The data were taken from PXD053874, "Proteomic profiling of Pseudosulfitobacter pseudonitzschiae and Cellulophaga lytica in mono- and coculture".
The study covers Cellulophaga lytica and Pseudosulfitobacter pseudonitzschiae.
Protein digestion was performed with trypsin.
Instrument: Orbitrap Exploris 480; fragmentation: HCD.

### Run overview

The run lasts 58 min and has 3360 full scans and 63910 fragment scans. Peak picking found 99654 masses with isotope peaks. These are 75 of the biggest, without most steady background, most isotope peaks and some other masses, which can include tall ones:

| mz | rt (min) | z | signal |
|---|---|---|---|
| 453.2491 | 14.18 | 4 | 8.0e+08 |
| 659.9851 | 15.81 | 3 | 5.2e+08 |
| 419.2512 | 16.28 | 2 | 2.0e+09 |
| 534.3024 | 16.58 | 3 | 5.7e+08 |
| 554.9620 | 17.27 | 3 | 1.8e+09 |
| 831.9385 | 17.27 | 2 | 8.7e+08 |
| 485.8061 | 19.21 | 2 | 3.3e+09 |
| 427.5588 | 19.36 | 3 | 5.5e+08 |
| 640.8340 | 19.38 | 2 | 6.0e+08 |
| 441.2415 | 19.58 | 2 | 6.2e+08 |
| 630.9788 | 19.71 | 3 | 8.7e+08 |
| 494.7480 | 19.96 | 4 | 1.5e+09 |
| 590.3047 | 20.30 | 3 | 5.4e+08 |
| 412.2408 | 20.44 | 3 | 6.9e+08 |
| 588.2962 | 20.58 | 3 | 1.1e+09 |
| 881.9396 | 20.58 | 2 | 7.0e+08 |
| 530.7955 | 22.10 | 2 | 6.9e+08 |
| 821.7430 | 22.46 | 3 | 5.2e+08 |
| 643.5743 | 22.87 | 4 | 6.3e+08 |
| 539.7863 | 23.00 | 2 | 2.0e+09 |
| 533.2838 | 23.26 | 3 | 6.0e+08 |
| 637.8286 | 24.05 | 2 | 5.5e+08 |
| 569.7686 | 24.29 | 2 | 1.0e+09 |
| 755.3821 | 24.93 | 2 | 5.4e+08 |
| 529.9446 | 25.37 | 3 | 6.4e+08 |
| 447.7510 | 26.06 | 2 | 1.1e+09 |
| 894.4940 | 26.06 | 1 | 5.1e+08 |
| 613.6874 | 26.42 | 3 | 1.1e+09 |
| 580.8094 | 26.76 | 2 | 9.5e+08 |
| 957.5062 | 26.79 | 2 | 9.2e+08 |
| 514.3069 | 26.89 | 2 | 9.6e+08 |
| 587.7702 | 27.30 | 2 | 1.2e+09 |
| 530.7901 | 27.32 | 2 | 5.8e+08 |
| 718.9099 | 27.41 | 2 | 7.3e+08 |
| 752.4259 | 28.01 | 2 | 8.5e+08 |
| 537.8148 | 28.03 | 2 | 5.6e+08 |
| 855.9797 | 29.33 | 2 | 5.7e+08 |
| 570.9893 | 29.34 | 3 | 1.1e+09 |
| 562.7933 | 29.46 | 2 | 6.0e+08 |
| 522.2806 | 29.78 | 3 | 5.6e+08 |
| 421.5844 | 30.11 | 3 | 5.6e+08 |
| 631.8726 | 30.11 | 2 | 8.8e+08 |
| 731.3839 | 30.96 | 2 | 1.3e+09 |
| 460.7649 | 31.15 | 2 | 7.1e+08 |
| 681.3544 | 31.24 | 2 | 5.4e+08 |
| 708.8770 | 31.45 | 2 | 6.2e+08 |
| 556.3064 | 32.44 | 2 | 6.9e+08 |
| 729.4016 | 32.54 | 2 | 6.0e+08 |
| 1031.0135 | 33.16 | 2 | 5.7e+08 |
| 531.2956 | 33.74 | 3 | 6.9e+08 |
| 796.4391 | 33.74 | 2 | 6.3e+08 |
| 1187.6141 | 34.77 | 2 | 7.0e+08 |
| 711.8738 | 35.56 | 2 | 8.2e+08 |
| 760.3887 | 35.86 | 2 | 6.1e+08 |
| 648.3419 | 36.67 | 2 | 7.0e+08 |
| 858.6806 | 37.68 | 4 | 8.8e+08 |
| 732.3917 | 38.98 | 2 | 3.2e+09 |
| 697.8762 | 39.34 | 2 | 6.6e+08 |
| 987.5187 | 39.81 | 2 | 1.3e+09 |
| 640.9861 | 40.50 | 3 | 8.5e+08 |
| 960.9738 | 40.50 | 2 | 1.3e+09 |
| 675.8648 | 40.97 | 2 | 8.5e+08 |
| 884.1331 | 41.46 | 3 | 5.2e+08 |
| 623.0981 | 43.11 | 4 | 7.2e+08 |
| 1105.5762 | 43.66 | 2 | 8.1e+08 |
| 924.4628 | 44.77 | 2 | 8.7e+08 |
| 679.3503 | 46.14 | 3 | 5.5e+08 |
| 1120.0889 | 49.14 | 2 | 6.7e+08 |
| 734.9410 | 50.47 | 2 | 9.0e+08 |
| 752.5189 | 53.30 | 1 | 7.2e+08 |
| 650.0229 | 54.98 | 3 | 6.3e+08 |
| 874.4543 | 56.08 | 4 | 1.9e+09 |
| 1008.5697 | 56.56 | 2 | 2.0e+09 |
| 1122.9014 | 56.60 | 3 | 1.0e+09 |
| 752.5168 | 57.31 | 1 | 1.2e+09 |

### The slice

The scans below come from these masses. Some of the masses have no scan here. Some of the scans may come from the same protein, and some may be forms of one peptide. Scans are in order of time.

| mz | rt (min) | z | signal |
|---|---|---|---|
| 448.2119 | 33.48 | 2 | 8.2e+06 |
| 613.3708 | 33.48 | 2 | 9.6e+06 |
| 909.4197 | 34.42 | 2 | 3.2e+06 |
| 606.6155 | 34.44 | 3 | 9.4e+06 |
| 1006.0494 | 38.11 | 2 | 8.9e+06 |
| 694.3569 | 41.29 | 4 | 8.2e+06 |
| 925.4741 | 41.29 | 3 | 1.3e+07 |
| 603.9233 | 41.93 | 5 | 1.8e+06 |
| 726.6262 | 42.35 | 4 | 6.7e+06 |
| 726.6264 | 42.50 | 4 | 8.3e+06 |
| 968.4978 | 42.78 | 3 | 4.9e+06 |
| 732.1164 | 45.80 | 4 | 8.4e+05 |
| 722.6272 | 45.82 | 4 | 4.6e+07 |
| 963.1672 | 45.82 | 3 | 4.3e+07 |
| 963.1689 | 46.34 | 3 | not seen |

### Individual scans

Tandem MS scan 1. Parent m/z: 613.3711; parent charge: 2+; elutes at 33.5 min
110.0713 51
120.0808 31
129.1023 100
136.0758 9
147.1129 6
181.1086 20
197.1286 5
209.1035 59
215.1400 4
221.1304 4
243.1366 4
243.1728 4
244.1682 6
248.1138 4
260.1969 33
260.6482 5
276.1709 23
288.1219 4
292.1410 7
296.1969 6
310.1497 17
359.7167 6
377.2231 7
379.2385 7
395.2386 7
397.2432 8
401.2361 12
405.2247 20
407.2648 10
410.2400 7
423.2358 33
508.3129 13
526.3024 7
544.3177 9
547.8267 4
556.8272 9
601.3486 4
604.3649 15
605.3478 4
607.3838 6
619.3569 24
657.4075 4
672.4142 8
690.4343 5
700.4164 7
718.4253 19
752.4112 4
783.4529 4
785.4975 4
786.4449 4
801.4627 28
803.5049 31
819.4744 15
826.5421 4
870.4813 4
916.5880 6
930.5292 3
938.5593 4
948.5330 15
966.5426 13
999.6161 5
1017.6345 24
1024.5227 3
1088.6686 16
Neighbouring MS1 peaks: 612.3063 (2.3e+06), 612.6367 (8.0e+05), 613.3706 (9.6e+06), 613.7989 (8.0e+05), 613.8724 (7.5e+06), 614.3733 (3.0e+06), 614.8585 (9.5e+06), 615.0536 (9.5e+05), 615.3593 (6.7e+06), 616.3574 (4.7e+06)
Possible peptides:
1. HATIPVVTFKI (prob. 0.99)
Protein: UspA domain-containing protein (Celly_2212, F0RFQ8)
Peak identities: 260.20 -> y2 | 407.26 -> y3 | 508.31 -> y4 | 607.38 -> y5 | 803.50 -> y7 | 916.59 -> y8 | 1017.63 -> y9 | 1088.67 -> y10 | 209.10 -> b2 | 310.15 -> b3 | 423.24 -> b4 | 260.65 -> b5++ | 619.36 -> b6 | 718.43 -> b7 | 359.72 -> b7++ | 819.47 -> b8 | 410.24 -> b8++ | 966.54 -> b9 | 547.83 -> b10++ | 243.17 -> y2-NH3 | 785.50 -> y7-H2O | 999.62 -> y9-H2O | 292.14 -> b3-H2O | 405.22 -> b4-H2O | 601.35 -> b6-H2O | 700.42 -> b7-H2O | 801.46 -> b8-H2O | 401.24 -> b8-H2O++ | 948.53 -> b9-H2O | 181.11 -> a2 | 395.24 -> a4 | 690.43 -> a7 | 604.36 -> precursor-H2O++ | 197.13 -> internal-PV | 215.14 -> internal-TI | 276.17 -> internal-FK | 296.20 -> internal-PVV | 397.24 -> internal-PVVT | 544.32 -> internal-PVVTF | 110.07 -> Imm-H | 120.08 -> Imm-F

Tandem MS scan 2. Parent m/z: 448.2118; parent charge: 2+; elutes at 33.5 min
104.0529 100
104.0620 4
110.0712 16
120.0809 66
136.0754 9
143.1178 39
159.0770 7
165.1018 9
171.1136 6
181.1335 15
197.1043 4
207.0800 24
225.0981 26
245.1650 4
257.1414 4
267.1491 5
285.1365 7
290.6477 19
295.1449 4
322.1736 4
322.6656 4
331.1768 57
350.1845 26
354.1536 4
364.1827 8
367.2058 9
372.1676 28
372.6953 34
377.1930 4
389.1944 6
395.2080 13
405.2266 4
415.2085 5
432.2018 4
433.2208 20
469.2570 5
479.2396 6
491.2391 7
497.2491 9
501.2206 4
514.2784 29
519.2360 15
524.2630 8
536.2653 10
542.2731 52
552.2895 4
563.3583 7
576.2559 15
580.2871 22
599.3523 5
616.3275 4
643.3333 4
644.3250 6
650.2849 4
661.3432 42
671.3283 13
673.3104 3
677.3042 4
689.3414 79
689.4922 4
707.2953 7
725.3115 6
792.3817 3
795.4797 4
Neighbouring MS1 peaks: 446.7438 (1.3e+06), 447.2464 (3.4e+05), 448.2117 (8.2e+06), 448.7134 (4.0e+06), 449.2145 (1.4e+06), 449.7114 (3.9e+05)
Possible peptides:
1. GLSHFFMG (prob. 0.90)
Protein: UspA domain-containing protein (Celly_2212, F0RFQ8)
Peak identities: 207.08 -> y2 | 354.15 -> y3 | 501.22 -> y4 | 725.31 -> y6 | 171.11 -> b2 | 395.21 -> b4 | 542.27 -> b5 | 689.34 -> b6 | 707.30 -> y6-H2O | 377.19 -> b4-H2O | 524.26 -> b5-H2O | 671.33 -> b6-H2O | 143.12 -> a2 | 514.28 -> a5 | 197.10 -> internal-SH-CO | 225.10 -> internal-SH | 257.14 -> internal-HF-CO | 267.15 -> internal-FF-CO | 285.14 -> internal-HF | 295.14 -> internal-FF | 372.17 -> internal-SHF | 432.20 -> internal-HFF | 519.24 -> internal-SHFF | 104.05 -> Imm-M | 110.07 -> Imm-H | 120.08 -> Imm-F

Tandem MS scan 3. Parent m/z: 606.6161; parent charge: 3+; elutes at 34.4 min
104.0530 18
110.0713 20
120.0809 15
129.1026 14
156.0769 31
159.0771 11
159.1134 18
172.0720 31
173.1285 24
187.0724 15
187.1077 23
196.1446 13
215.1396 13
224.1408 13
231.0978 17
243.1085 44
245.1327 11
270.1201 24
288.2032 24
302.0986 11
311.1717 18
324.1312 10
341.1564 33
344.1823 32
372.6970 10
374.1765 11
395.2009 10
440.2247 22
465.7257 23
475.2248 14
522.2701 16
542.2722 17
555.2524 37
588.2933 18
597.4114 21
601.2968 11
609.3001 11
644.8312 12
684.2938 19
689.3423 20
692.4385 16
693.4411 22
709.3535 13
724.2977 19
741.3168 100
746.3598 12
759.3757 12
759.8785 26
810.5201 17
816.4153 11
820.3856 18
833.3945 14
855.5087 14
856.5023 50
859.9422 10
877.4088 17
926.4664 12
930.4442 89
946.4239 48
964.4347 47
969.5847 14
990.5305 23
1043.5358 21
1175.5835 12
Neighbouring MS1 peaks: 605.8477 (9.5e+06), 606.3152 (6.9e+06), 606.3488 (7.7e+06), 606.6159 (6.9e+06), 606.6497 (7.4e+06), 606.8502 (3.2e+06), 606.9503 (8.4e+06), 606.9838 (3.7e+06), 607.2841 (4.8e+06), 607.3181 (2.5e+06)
Against scan 2, the neutral mass is about 922.42 Da heavier. Shared peaks include that scan's b4, b5 and b6.
Possible peptides:
1. GLSHFFMGSIGEDVANH (prob. 0.99)
Protein: UspA domain-containing protein (Celly_2212, F0RFQ8)
Peak identities: 156.08 -> y1 | 270.12 -> y2 | 341.16 -> y3 | 440.22 -> y4 | 555.25 -> y5 | 684.29 -> y6 | 741.32 -> y7 | 395.20 -> b4 | 542.27 -> b5 | 689.34 -> b6 | 820.39 -> b7 | 877.41 -> b8 | 964.43 -> b9 | 324.13 -> y3-NH3 | 724.30 -> y7-NH3 | 946.42 -> b9-H2O | 302.10 -> internal-GED | 104.05 -> Imm-M | 110.07 -> Imm-H | 120.08 -> Imm-F

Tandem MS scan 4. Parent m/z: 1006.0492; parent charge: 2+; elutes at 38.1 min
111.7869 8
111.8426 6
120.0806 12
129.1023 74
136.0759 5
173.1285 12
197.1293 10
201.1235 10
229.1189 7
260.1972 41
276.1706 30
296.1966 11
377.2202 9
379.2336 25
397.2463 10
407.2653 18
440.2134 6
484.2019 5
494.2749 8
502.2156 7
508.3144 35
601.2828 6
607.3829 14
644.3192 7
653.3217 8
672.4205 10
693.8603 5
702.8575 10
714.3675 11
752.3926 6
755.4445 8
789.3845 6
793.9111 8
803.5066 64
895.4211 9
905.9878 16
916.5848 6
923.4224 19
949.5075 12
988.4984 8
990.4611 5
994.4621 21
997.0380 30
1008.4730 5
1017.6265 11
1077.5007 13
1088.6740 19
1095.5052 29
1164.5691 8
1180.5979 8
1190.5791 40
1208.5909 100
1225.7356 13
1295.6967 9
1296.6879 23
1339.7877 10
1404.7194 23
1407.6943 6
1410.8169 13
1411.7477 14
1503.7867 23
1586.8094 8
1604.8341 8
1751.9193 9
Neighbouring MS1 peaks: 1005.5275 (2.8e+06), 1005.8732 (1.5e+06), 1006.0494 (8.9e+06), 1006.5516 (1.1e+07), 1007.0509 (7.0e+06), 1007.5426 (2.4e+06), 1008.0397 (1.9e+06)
Against scan 1, this peptide measures about 785.36 Da heavier. The peaks in common include scan 1's y2, y3, y4, y5, y7, y8, y9 and y10. Shifted by that mass, divided by the ion's charge: that scan's b2 to 994.46 (b10 here), b3 to 1095.51 (b11 here), b4 to 1208.59 (b12 here), b5++ to 653.32 (b13++ here), b6 to 1404.72 (b14 here).
Possible peptides:
1. SIGEDVANHATIPVVTFKI (prob. 0.99)
Protein: UspA domain-containing protein (Celly_2212, F0RFQ8)
Peak identities: 260.20 -> y2 | 407.27 -> y3 | 508.31 -> y4 | 607.38 -> y5 | 803.51 -> y7 | 916.58 -> y8 | 1017.63 -> y9 | 1088.67 -> y10 | 1225.74 -> y11 | 1339.79 -> y12 | 1410.82 -> y13 | 755.44 -> y14++ | 905.99 -> y17++ | 201.12 -> b2 | 502.22 -> b5 | 601.28 -> b6 | 923.42 -> b9 | 994.46 -> b10 | 1095.51 -> b11 | 1208.59 -> b12 | 653.32 -> b13++ | 1404.72 -> b14 | 702.86 -> b14++ | 1503.79 -> b15 | 752.39 -> b15++ | 1604.83 -> b16 | 1751.92 -> b17 | 484.20 -> b5-H2O | 1077.50 -> b11-H2O | 1190.58 -> b12-H2O | 644.32 -> b13-H2O++ | 693.86 -> b14-H2O++ | 1586.81 -> b16-H2O | 793.91 -> b16-H2O++ | 173.13 -> a2 | 1180.60 -> a12 | 997.04 -> precursor-H2O++ | 197.13 -> internal-PV | 276.17 -> internal-FK | 296.20 -> internal-PVV | 377.22 -> internal-TFK | 397.25 -> internal-PVVT | 120.08 -> Imm-F

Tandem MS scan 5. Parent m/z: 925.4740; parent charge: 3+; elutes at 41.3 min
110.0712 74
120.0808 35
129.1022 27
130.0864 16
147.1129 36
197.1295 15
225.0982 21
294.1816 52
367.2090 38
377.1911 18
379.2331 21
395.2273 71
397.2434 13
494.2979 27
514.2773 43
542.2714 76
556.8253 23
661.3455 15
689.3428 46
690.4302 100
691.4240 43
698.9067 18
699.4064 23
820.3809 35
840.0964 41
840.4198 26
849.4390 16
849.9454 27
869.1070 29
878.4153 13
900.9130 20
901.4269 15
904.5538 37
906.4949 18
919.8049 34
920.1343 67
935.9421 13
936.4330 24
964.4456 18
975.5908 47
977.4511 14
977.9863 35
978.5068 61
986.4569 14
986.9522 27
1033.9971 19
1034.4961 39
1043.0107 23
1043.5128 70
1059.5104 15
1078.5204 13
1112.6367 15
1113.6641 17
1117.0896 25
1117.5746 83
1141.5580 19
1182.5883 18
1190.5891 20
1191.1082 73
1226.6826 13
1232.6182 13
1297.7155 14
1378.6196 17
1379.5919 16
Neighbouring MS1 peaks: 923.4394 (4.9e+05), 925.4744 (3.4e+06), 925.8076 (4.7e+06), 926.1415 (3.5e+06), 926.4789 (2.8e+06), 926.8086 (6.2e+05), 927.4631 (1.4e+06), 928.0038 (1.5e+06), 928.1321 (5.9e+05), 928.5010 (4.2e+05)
Compared with scan 3, the neutral mass is about 956.57 Da heavier. Recurring here: scan 3's b5, b6, b7 and b9. Shifted by that mass: scan 3's y1 to 1112.64 (y10 here), y2 to 1226.68 (y11 here), y3 to 1297.72 (y12 here).
Possible peptides:
1. GLSHFFMGSIGEDVANHATIPVVTFK (prob. 0.99)
Protein: UspA domain-containing protein (Celly_2212, F0RFQ8)
Peak identities: 147.11 -> y1 | 294.18 -> y2 | 395.23 -> y3 | 494.30 -> y4 | 690.43 -> y6 | 904.55 -> y8 | 975.59 -> y9 | 1112.64 -> y10 | 556.83 -> y10++ | 1226.68 -> y11 | 1297.72 -> y12 | 698.91 -> y13++ | 849.44 -> y16++ | 1117.09 -> y21++ | 542.27 -> b5 | 689.34 -> b6 | 820.38 -> b7 | 964.45 -> b9 | 1378.62 -> b13 | 935.94 -> b18++ | 986.46 -> b19++ | 1043.01 -> b20++ | 1190.59 -> b23++ | 129.10 -> y1-H2O | 130.09 -> y1-NH3 | 377.19 -> b4-H2O | 1059.51 -> b10-H2O | 977.45 -> b19-H2O++ | 1034.00 -> b20-H2O++ | 1034.50 -> b20-NH3++ | 1232.62 -> b24-NH3++ | 514.28 -> a5 | 661.35 -> a6 | 919.80 -> precursor-NH3+++ | 197.13 -> internal-PV | 225.10 -> internal-SH | 397.24 -> internal-PVVT | 110.07 -> Imm-H | 120.08 -> Imm-F | 699.41 -> y13++ M+1 | 849.95 -> y16++ M+1 | 920.13 -> precursor-NH3+++ M+1 | 986.95 -> b19++ M+1

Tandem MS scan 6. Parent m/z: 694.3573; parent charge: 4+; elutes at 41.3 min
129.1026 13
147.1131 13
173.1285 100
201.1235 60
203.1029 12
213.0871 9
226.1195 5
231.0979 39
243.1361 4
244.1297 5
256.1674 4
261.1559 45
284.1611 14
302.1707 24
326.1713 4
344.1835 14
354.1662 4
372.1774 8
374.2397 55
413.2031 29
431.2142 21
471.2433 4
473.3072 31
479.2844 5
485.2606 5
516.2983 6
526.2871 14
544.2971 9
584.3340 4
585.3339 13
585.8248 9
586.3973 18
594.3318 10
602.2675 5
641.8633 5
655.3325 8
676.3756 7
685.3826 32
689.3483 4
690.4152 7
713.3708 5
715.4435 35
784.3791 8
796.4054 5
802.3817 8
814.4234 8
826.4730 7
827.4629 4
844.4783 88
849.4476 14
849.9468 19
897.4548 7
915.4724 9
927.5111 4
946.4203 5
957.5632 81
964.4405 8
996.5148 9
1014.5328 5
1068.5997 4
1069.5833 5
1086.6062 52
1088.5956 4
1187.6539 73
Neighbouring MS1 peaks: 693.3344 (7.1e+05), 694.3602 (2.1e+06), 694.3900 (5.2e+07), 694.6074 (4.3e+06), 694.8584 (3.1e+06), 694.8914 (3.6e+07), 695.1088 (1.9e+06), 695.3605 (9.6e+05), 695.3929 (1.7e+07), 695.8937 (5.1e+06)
Same neutral mass as scan 5, in a different charge state and at about the same time. The peaks in common include scan 5's b6, b9, y1, y6 and y16++.
Possible peptides:
1. GLSHFFMGSIGEDVANHATIPVVTFK (prob. 0.60)
Protein: UspA domain-containing protein (Celly_2212, F0RFQ8), if the peptide is right
Peak identities: 147.11 -> y1 | 690.42 -> y6 | 849.45 -> y16++ | 689.35 -> b6 | 964.44 -> b9 | 129.10 -> y1-H2O | 957.56 -> y9-H2O | 479.28 -> y9-H2O++ | 802.38 -> b7-H2O | 946.42 -> b9-H2O | 849.95 -> y16++ M+1
Likely also present: SLTELEELVINK, 2+, precursor 694.39. Ions: 201.12 -> b2 | 261.16 -> y2 | 302.17 -> b3 | 374.24 -> y3 | 431.21 -> b4 | 473.31 -> y4 | 544.30 -> b5 | 586.40 -> y5 | 844.48 -> y7 | 915.47 -> b8 | 1014.53 -> b9 | 1086.61 -> y9 | 1187.65 -> y10

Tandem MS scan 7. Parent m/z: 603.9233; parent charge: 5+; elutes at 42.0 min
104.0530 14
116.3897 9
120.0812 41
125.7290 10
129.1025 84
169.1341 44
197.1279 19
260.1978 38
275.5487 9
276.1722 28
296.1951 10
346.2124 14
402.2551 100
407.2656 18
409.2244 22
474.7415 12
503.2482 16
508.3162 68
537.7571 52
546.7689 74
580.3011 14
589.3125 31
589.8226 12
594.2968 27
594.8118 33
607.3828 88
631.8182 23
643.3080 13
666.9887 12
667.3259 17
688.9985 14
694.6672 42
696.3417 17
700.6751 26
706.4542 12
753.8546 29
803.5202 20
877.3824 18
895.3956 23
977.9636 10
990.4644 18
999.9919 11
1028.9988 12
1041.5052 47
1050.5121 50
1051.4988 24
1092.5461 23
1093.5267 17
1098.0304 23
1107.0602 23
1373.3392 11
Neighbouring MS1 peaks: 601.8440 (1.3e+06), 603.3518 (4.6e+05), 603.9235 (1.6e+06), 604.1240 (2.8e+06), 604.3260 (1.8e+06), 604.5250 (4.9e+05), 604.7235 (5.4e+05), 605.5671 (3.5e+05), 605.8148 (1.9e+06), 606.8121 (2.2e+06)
Relative to scan 4, the neutral mass is about 1004.50 Da heavier. Shared peaks include that scan's y2, y3, y4 and y5.
Possible peptides:
1. KGLSHFFMGSIGEDVANHATIPVVTFKI (prob. 0.99)
Protein: UspA domain-containing protein (Celly_2212, F0RFQ8)
Peak identities: 260.20 -> y2 | 407.27 -> y3 | 508.32 -> y4 | 607.38 -> y5 | 706.45 -> y6 | 402.26 -> y7++ | 409.22 -> b7++ | 474.74 -> b8++ | 503.25 -> b9++ | 1092.55 -> b10 | 546.77 -> b10++ | 631.82 -> b12++ | 696.34 -> b13++ | 753.85 -> b14++ | 643.31 -> b18+++ | 999.99 -> b19++ | 666.99 -> b19+++ | 1050.51 -> b20++ | 700.68 -> b20+++ | 1107.06 -> b21++ | 537.76 -> b10-H2O++ | 594.30 -> b11-H2O++ | 1041.51 -> b20-H2O++ | 1098.03 -> b21-H2O++ | 169.13 -> internal-PV-CO | 197.13 -> internal-PV | 276.17 -> internal-FK | 296.20 -> internal-PVV | 104.05 -> Imm-M | 120.08 -> Imm-F | 667.33 -> b19+++ M+1

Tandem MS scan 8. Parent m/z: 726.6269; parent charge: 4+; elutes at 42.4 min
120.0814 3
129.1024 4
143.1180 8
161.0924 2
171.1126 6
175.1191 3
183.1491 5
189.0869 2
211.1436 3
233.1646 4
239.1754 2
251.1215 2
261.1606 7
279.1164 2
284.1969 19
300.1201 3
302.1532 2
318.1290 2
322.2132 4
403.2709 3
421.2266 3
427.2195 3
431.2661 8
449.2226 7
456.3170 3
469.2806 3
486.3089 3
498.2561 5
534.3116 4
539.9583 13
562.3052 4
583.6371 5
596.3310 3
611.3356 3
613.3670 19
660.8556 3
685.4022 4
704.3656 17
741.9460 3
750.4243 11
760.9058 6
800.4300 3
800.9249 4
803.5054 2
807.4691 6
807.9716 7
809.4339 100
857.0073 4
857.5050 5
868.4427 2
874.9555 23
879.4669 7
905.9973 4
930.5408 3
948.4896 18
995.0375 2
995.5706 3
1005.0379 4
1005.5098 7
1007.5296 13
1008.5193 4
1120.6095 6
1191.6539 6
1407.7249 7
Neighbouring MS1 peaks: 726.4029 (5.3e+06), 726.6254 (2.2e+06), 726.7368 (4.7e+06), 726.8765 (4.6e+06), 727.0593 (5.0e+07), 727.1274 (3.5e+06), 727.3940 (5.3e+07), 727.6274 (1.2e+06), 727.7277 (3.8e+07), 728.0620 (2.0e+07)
Possible peptides:
1. GLSHFFM[Oxidation]GSIGEDVANHATIPVVTFKI (prob. 0.60)
Protein: UspA domain-containing protein (Celly_2212, F0RFQ8), if the peptide is right
Peak identities: 803.51 -> y7 | 613.37 -> y11++ | 906.00 -> y17++ | 171.11 -> b2 | 143.12 -> a2 | 120.08 -> Imm-F

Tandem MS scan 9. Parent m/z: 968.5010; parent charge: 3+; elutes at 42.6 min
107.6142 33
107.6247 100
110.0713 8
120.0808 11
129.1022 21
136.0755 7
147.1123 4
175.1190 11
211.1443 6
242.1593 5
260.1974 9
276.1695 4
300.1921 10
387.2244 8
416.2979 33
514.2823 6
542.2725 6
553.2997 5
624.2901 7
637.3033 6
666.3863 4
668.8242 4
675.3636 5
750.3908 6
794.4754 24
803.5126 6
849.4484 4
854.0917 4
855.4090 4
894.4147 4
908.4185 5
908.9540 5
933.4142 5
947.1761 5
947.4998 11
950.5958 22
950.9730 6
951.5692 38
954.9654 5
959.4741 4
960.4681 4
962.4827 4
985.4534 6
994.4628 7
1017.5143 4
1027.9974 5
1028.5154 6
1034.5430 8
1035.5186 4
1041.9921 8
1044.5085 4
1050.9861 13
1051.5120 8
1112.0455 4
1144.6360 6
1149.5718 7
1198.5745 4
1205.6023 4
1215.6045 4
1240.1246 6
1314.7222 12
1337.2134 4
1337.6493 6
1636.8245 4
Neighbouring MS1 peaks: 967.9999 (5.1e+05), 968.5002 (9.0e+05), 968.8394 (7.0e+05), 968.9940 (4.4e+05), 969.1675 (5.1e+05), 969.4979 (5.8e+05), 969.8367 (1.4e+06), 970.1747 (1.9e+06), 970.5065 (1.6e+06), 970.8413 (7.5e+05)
Relative to scan 4, the neutral mass is about 892.40 Da heavier. Recurring here: scan 4's y2 and y7. Shifted by that mass, divided by the ion's charge: scan 4's b15++ to 1198.57 (b23++ here).
Possible peptides:
1. GLSHFFM[Oxidation]GSIGEDVANHATIPVVTFKI (prob. 0.90)
Protein: UspA domain-containing protein (Celly_2212, F0RFQ8)
Peak identities: 260.20 -> y2 | 803.51 -> y7 | 1034.54 -> y20++ | 542.27 -> b5 | 908.42 -> b17++ | 994.46 -> b19++ | 1050.99 -> b20++ | 1198.57 -> b23++ | 985.45 -> b19-H2O++ | 1041.99 -> b20-H2O++ | 1240.12 -> b24-H2O++ | 962.48 -> precursor-H2O+++ | 110.07 -> Imm-H | 120.08 -> Imm-F

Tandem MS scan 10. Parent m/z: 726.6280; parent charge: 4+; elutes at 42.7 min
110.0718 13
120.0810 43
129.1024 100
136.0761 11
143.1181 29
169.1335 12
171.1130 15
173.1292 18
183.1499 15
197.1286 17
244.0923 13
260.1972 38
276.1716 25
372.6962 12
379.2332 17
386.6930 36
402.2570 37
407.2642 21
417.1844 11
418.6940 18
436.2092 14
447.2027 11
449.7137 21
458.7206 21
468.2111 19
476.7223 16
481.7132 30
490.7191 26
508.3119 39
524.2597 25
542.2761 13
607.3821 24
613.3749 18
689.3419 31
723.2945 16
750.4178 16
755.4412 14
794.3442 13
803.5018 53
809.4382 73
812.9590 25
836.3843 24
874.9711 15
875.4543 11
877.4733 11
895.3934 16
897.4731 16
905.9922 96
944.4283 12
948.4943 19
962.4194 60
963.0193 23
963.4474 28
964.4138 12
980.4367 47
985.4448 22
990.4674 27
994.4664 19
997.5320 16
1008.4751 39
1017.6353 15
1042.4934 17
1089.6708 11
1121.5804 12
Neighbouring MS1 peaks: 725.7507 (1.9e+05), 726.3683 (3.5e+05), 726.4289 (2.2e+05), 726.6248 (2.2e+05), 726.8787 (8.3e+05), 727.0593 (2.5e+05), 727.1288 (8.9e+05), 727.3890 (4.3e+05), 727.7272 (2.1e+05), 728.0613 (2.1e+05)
The same neutral mass as scan 9, in a different charge state and at about the same time. Recurring here: that scan's b5, b19++, y2 and y7.
Possible peptides:
1. GLSHFFM[Oxidation]GSIGEDVANHATIPVVTFKI (prob. 0.99)
Protein: UspA domain-containing protein (Celly_2212, F0RFQ8)
Peak identities: 260.20 -> y2 | 407.26 -> y3 | 508.31 -> y4 | 607.38 -> y5 | 803.50 -> y7 | 402.26 -> y7++ | 1017.64 -> y9 | 613.37 -> y11++ | 755.44 -> y14++ | 812.96 -> y15++ | 877.47 -> y16++ | 905.99 -> y17++ | 171.11 -> b2 | 542.28 -> b5 | 689.34 -> b6 | 836.38 -> b7 | 418.69 -> b7++ | 447.20 -> b8++ | 980.44 -> b9 | 490.72 -> b9++ | 994.47 -> b19++ | 897.47 -> y17-NH3++ | 997.53 -> y19-NH3++ | 524.26 -> b5-H2O | 962.42 -> b9-H2O | 481.71 -> b9-H2O++ | 985.44 -> b19-H2O++ | 1042.49 -> b20-NH3++ | 143.12 -> a2 | 169.13 -> internal-PV-CO | 197.13 -> internal-PV | 276.17 -> internal-FK | 110.07 -> Imm-H | 120.08 -> Imm-F

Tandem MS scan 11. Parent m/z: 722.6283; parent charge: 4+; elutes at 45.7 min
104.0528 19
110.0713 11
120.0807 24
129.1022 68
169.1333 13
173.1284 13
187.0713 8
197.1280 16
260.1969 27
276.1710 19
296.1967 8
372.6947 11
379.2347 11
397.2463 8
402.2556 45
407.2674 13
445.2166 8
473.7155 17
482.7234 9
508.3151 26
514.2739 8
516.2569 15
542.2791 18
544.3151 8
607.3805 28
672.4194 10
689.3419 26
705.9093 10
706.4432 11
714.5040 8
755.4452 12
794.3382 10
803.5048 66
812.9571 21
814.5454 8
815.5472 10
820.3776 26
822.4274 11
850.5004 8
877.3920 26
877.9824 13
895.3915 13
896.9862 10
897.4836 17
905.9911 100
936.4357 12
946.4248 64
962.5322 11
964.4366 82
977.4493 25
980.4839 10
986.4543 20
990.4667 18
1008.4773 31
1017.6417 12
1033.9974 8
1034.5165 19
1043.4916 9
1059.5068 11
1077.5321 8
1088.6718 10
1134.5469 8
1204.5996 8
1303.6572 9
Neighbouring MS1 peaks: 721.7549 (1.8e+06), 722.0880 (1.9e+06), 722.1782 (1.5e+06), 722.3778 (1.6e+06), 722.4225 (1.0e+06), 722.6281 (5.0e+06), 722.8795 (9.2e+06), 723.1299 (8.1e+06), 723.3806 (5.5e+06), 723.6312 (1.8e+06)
Against scan 9, the neutral mass is about 16.00 Da lighter. The peaks in common include that scan's b5, y2 and y7. Moved by the same mass, divided by the ion's charge: that scan's b19++ to 986.45.
Possible peptides:
1. GLSHFFMGSIGEDVANHATIPVVTFKI (prob. 0.99)
Protein: UspA domain-containing protein (Celly_2212, F0RFQ8)
Peak identities: 260.20 -> y2 | 407.27 -> y3 | 508.32 -> y4 | 607.38 -> y5 | 706.44 -> y6 | 803.50 -> y7 | 402.26 -> y7++ | 1017.64 -> y9 | 1088.67 -> y10 | 705.91 -> y13++ | 755.45 -> y14++ | 812.96 -> y15++ | 905.99 -> y17++ | 962.53 -> y18++ | 542.28 -> b5 | 689.34 -> b6 | 820.38 -> b7 | 877.39 -> b8 | 964.44 -> b9 | 482.72 -> b9++ | 1077.53 -> b10 | 1134.55 -> b11 | 986.45 -> b19++ | 896.99 -> y17-H2O++ | 897.48 -> y17-NH3++ | 946.42 -> b9-H2O | 473.72 -> b9-H2O++ | 1059.51 -> b10-H2O | 977.45 -> b19-H2O++ | 1034.00 -> b20-H2O++ | 936.44 -> a9 | 169.13 -> internal-PV-CO | 187.07 -> internal-GE | 197.13 -> internal-PV | 276.17 -> internal-FK | 296.20 -> internal-PVV | 397.25 -> internal-PVVT | 544.32 -> internal-PVVTF | 104.05 -> Imm-M | 110.07 -> Imm-H | 120.08 -> Imm-F

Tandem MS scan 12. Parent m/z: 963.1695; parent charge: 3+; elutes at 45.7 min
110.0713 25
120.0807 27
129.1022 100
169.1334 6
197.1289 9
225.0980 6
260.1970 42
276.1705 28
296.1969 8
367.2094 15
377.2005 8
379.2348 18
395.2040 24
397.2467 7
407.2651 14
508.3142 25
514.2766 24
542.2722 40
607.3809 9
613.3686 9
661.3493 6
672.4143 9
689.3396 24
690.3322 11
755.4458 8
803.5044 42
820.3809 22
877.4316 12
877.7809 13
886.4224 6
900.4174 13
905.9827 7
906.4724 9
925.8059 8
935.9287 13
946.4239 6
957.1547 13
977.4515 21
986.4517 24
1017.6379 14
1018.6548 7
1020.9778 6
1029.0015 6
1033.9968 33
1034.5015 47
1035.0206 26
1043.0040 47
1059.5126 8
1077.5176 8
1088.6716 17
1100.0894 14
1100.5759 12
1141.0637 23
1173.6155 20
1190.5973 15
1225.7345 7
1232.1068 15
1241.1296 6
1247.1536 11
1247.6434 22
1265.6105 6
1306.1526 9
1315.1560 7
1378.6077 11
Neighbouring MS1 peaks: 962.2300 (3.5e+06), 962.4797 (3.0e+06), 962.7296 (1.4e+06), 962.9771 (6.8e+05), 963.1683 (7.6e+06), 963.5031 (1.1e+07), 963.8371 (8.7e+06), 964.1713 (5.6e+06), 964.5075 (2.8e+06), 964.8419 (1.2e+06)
The same neutral mass as scan 11, in a different charge state and at about the same time. The peaks in common include scan 11's y3, y4, y5, y7, y9, y10, y14++ and y17++.
Possible peptides:
1. GLSHFFMGSIGEDVANHATIPVVTFKI (prob. 0.99)
Protein: UspA domain-containing protein (Celly_2212, F0RFQ8)
Peak identities: 260.20 -> y2 | 407.27 -> y3 | 508.31 -> y4 | 607.38 -> y5 | 803.50 -> y7 | 1017.64 -> y9 | 1088.67 -> y10 | 1225.73 -> y11 | 613.37 -> y11++ | 755.45 -> y14++ | 905.98 -> y17++ | 1100.09 -> y21++ | 1173.62 -> y22++ | 1247.15 -> y23++ | 395.20 -> b4 | 542.27 -> b5 | 689.34 -> b6 | 820.38 -> b7 | 1077.52 -> b10 | 1378.61 -> b13 | 900.42 -> b17++ | 935.93 -> b18++ | 986.45 -> b19++ | 1043.00 -> b20++ | 1141.06 -> b22++ | 1190.60 -> b23++ | 1241.13 -> b24++ | 946.42 -> b9-H2O | 1059.51 -> b10-H2O | 977.45 -> b19-H2O++ | 1034.00 -> b20-H2O++ | 1232.11 -> b24-H2O++ | 1306.15 -> b25-NH3++ | 367.21 -> a4 | 514.28 -> a5 | 661.35 -> a6 | 957.15 -> precursor-H2O+++ | 169.13 -> internal-PV-CO | 197.13 -> internal-PV | 225.10 -> internal-SH | 276.17 -> internal-FK | 296.20 -> internal-PVV | 397.25 -> internal-PVVT | 110.07 -> Imm-H | 120.08 -> Imm-F | 1034.50 -> b20-H2O++ M+1

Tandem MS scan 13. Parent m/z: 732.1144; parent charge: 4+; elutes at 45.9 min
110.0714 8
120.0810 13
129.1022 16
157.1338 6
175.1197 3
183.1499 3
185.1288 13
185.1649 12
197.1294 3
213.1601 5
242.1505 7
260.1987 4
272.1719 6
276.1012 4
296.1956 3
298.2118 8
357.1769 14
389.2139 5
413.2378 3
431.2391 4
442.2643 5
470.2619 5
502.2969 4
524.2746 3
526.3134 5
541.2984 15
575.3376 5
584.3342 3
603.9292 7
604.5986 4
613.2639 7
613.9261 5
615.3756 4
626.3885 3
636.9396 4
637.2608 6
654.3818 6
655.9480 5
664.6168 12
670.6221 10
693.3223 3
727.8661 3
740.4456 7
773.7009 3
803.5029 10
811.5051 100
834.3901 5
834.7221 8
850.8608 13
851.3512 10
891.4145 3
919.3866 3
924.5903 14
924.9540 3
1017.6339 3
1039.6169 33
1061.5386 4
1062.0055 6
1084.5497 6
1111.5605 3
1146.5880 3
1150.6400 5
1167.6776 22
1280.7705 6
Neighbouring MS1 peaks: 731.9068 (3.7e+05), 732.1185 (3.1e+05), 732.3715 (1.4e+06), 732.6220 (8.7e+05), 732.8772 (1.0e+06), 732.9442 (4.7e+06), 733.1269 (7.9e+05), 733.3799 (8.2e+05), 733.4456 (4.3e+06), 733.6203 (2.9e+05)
Possible peptides: unknown

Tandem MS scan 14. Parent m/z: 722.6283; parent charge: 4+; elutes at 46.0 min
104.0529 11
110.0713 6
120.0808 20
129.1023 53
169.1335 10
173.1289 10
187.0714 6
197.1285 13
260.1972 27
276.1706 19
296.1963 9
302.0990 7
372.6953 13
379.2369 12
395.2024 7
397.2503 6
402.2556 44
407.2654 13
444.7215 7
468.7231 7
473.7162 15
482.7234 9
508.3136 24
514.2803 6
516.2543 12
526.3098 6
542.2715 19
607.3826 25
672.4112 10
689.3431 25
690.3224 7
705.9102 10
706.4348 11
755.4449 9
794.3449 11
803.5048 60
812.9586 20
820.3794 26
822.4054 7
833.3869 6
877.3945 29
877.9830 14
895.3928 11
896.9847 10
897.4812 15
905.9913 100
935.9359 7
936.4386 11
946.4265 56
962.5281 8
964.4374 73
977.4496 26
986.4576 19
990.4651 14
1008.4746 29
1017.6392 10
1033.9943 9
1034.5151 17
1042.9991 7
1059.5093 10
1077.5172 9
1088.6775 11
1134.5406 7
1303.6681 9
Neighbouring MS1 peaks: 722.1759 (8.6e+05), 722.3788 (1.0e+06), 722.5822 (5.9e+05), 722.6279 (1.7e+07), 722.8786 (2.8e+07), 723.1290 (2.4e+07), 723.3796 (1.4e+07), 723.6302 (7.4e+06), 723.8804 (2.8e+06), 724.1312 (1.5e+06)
Same precursor as scan 11 and at about the same time. The peaks in common include scan 11's y7++, y9, y10, y13++, y14++, y15++, y17++ and y18++.
Possible peptides:
1. GLSHFFMGSIGEDVANHATIPVVTFKI (prob. 0.99)
Protein: UspA domain-containing protein (Celly_2212, F0RFQ8)
Peak identities: 260.20 -> y2 | 407.27 -> y3 | 508.31 -> y4 | 607.38 -> y5 | 803.50 -> y7 | 402.26 -> y7++ | 1017.64 -> y9 | 1088.68 -> y10 | 705.91 -> y13++ | 755.44 -> y14++ | 812.96 -> y15++ | 905.99 -> y17++ | 962.53 -> y18++ | 395.20 -> b4 | 542.27 -> b5 | 689.34 -> b6 | 820.38 -> b7 | 964.44 -> b9 | 482.72 -> b9++ | 1077.52 -> b10 | 1134.54 -> b11 | 935.94 -> b18++ | 986.46 -> b19++ | 1043.00 -> b20++ | 896.98 -> y17-H2O++ | 897.48 -> y17-NH3++ | 946.43 -> b9-H2O | 473.72 -> b9-H2O++ | 1059.51 -> b10-H2O | 977.45 -> b19-H2O++ | 1033.99 -> b20-H2O++ | 514.28 -> a5 | 936.44 -> a9 | 169.13 -> internal-PV-CO | 187.07 -> internal-GE | 197.13 -> internal-PV | 276.17 -> internal-FK | 296.20 -> internal-PVV | 302.10 -> internal-GED | 672.41 -> internal-PVVTFK | 104.05 -> Imm-M | 110.07 -> Imm-H | 120.08 -> Imm-F

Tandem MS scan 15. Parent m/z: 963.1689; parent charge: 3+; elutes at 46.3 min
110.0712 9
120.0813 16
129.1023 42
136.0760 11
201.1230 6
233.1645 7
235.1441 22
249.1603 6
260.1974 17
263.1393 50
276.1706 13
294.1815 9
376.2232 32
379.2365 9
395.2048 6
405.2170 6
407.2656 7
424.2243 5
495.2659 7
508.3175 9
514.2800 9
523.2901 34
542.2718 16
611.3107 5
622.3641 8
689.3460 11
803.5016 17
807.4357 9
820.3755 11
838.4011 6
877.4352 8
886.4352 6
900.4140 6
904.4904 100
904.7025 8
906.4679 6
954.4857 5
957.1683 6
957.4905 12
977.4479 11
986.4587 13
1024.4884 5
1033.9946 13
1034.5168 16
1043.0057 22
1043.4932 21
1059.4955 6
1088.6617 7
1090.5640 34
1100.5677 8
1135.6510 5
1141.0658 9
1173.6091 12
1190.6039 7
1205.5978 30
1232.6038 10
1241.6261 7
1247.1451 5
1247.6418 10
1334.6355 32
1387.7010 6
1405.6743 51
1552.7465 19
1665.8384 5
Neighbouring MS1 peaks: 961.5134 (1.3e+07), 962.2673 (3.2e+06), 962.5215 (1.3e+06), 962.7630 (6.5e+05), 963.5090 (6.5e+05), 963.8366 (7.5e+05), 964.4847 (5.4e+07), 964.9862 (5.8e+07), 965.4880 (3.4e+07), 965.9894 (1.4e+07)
Same neutral mass as scan 11, in a different charge state. The peaks in common include that scan's b6, b7, b19++, y2, y3, y4, y7 and y10.
Possible peptides:
1. GLSHFFMGSIGEDVANHATIPVVTFKI (prob. 0.90)
Protein: UspA domain-containing protein (Celly_2212, F0RFQ8)
Peak identities: 260.20 -> y2 | 407.27 -> y3 | 508.32 -> y4 | 803.50 -> y7 | 1088.66 -> y10 | 1173.61 -> y22++ | 1247.15 -> y23++ | 906.47 -> y25+++ | 395.20 -> b4 | 542.27 -> b5 | 689.35 -> b6 | 820.38 -> b7 | 900.41 -> b17++ | 986.46 -> b19++ | 1043.01 -> b20++ | 1141.07 -> b22++ | 1190.60 -> b23++ | 1059.50 -> b10-H2O | 977.45 -> b19-H2O++ | 1033.99 -> b20-H2O++ | 1232.60 -> b24-NH3++ | 514.28 -> a5 | 957.17 -> precursor-H2O+++ | 957.49 -> precursor-NH3+++ | 110.07 -> Imm-H | 120.08 -> Imm-F | 1247.64 -> y23++ M+1

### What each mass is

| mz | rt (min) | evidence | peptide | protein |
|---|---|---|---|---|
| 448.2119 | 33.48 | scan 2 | GLSHFFMG | UspA domain-containing protein (F0RFQ8) |
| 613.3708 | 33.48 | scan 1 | HATIPVVTFKI | UspA domain-containing protein (F0RFQ8) |
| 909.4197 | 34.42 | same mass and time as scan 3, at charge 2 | GLSHFFMGSIGEDVANH | UspA domain-containing protein (F0RFQ8) |
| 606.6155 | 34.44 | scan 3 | GLSHFFMGSIGEDVANH | UspA domain-containing protein (F0RFQ8) |
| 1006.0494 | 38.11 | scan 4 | SIGEDVANHATIPVVTFKI | UspA domain-containing protein (F0RFQ8) |
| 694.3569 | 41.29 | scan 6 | GLSHFFMGSIGEDVANHATIPVVTFK (uncertain) | UspA domain-containing protein (F0RFQ8), if the peptide is right |
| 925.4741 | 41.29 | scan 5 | GLSHFFMGSIGEDVANHATIPVVTFK | UspA domain-containing protein (F0RFQ8) |
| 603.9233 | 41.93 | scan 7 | KGLSHFFMGSIGEDVANHATIPVVTFKI | UspA domain-containing protein (F0RFQ8) |
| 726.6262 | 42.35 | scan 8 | GLSHFFM[Oxidation]GSIGEDVANHATIPVVTFKI (uncertain) | UspA domain-containing protein (F0RFQ8), if the peptide is right |
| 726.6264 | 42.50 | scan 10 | GLSHFFM[Oxidation]GSIGEDVANHATIPVVTFKI | UspA domain-containing protein (F0RFQ8) |
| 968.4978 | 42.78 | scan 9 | GLSHFFM[Oxidation]GSIGEDVANHATIPVVTFKI | UspA domain-containing protein (F0RFQ8) |
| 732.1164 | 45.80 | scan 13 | no label | - |
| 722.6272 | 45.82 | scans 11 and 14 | GLSHFFMGSIGEDVANHATIPVVTFKI | UspA domain-containing protein (F0RFQ8) |
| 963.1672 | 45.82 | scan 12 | GLSHFFMGSIGEDVANHATIPVVTFKI | UspA domain-containing protein (F0RFQ8) |
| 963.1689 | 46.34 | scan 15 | GLSHFFMGSIGEDVANHATIPVVTFKI | UspA domain-containing protein (F0RFQ8) |

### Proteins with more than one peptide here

- Scans 1, 2, 3, 4, 5, 7, 9, 10, 11, 12, 14 and 15: 7 peptides of UspA domain-containing protein (Celly_2212, F0RFQ8). These scans cover residues 245-272 of its 272 residues. Scans 6 and 8 may belong here too.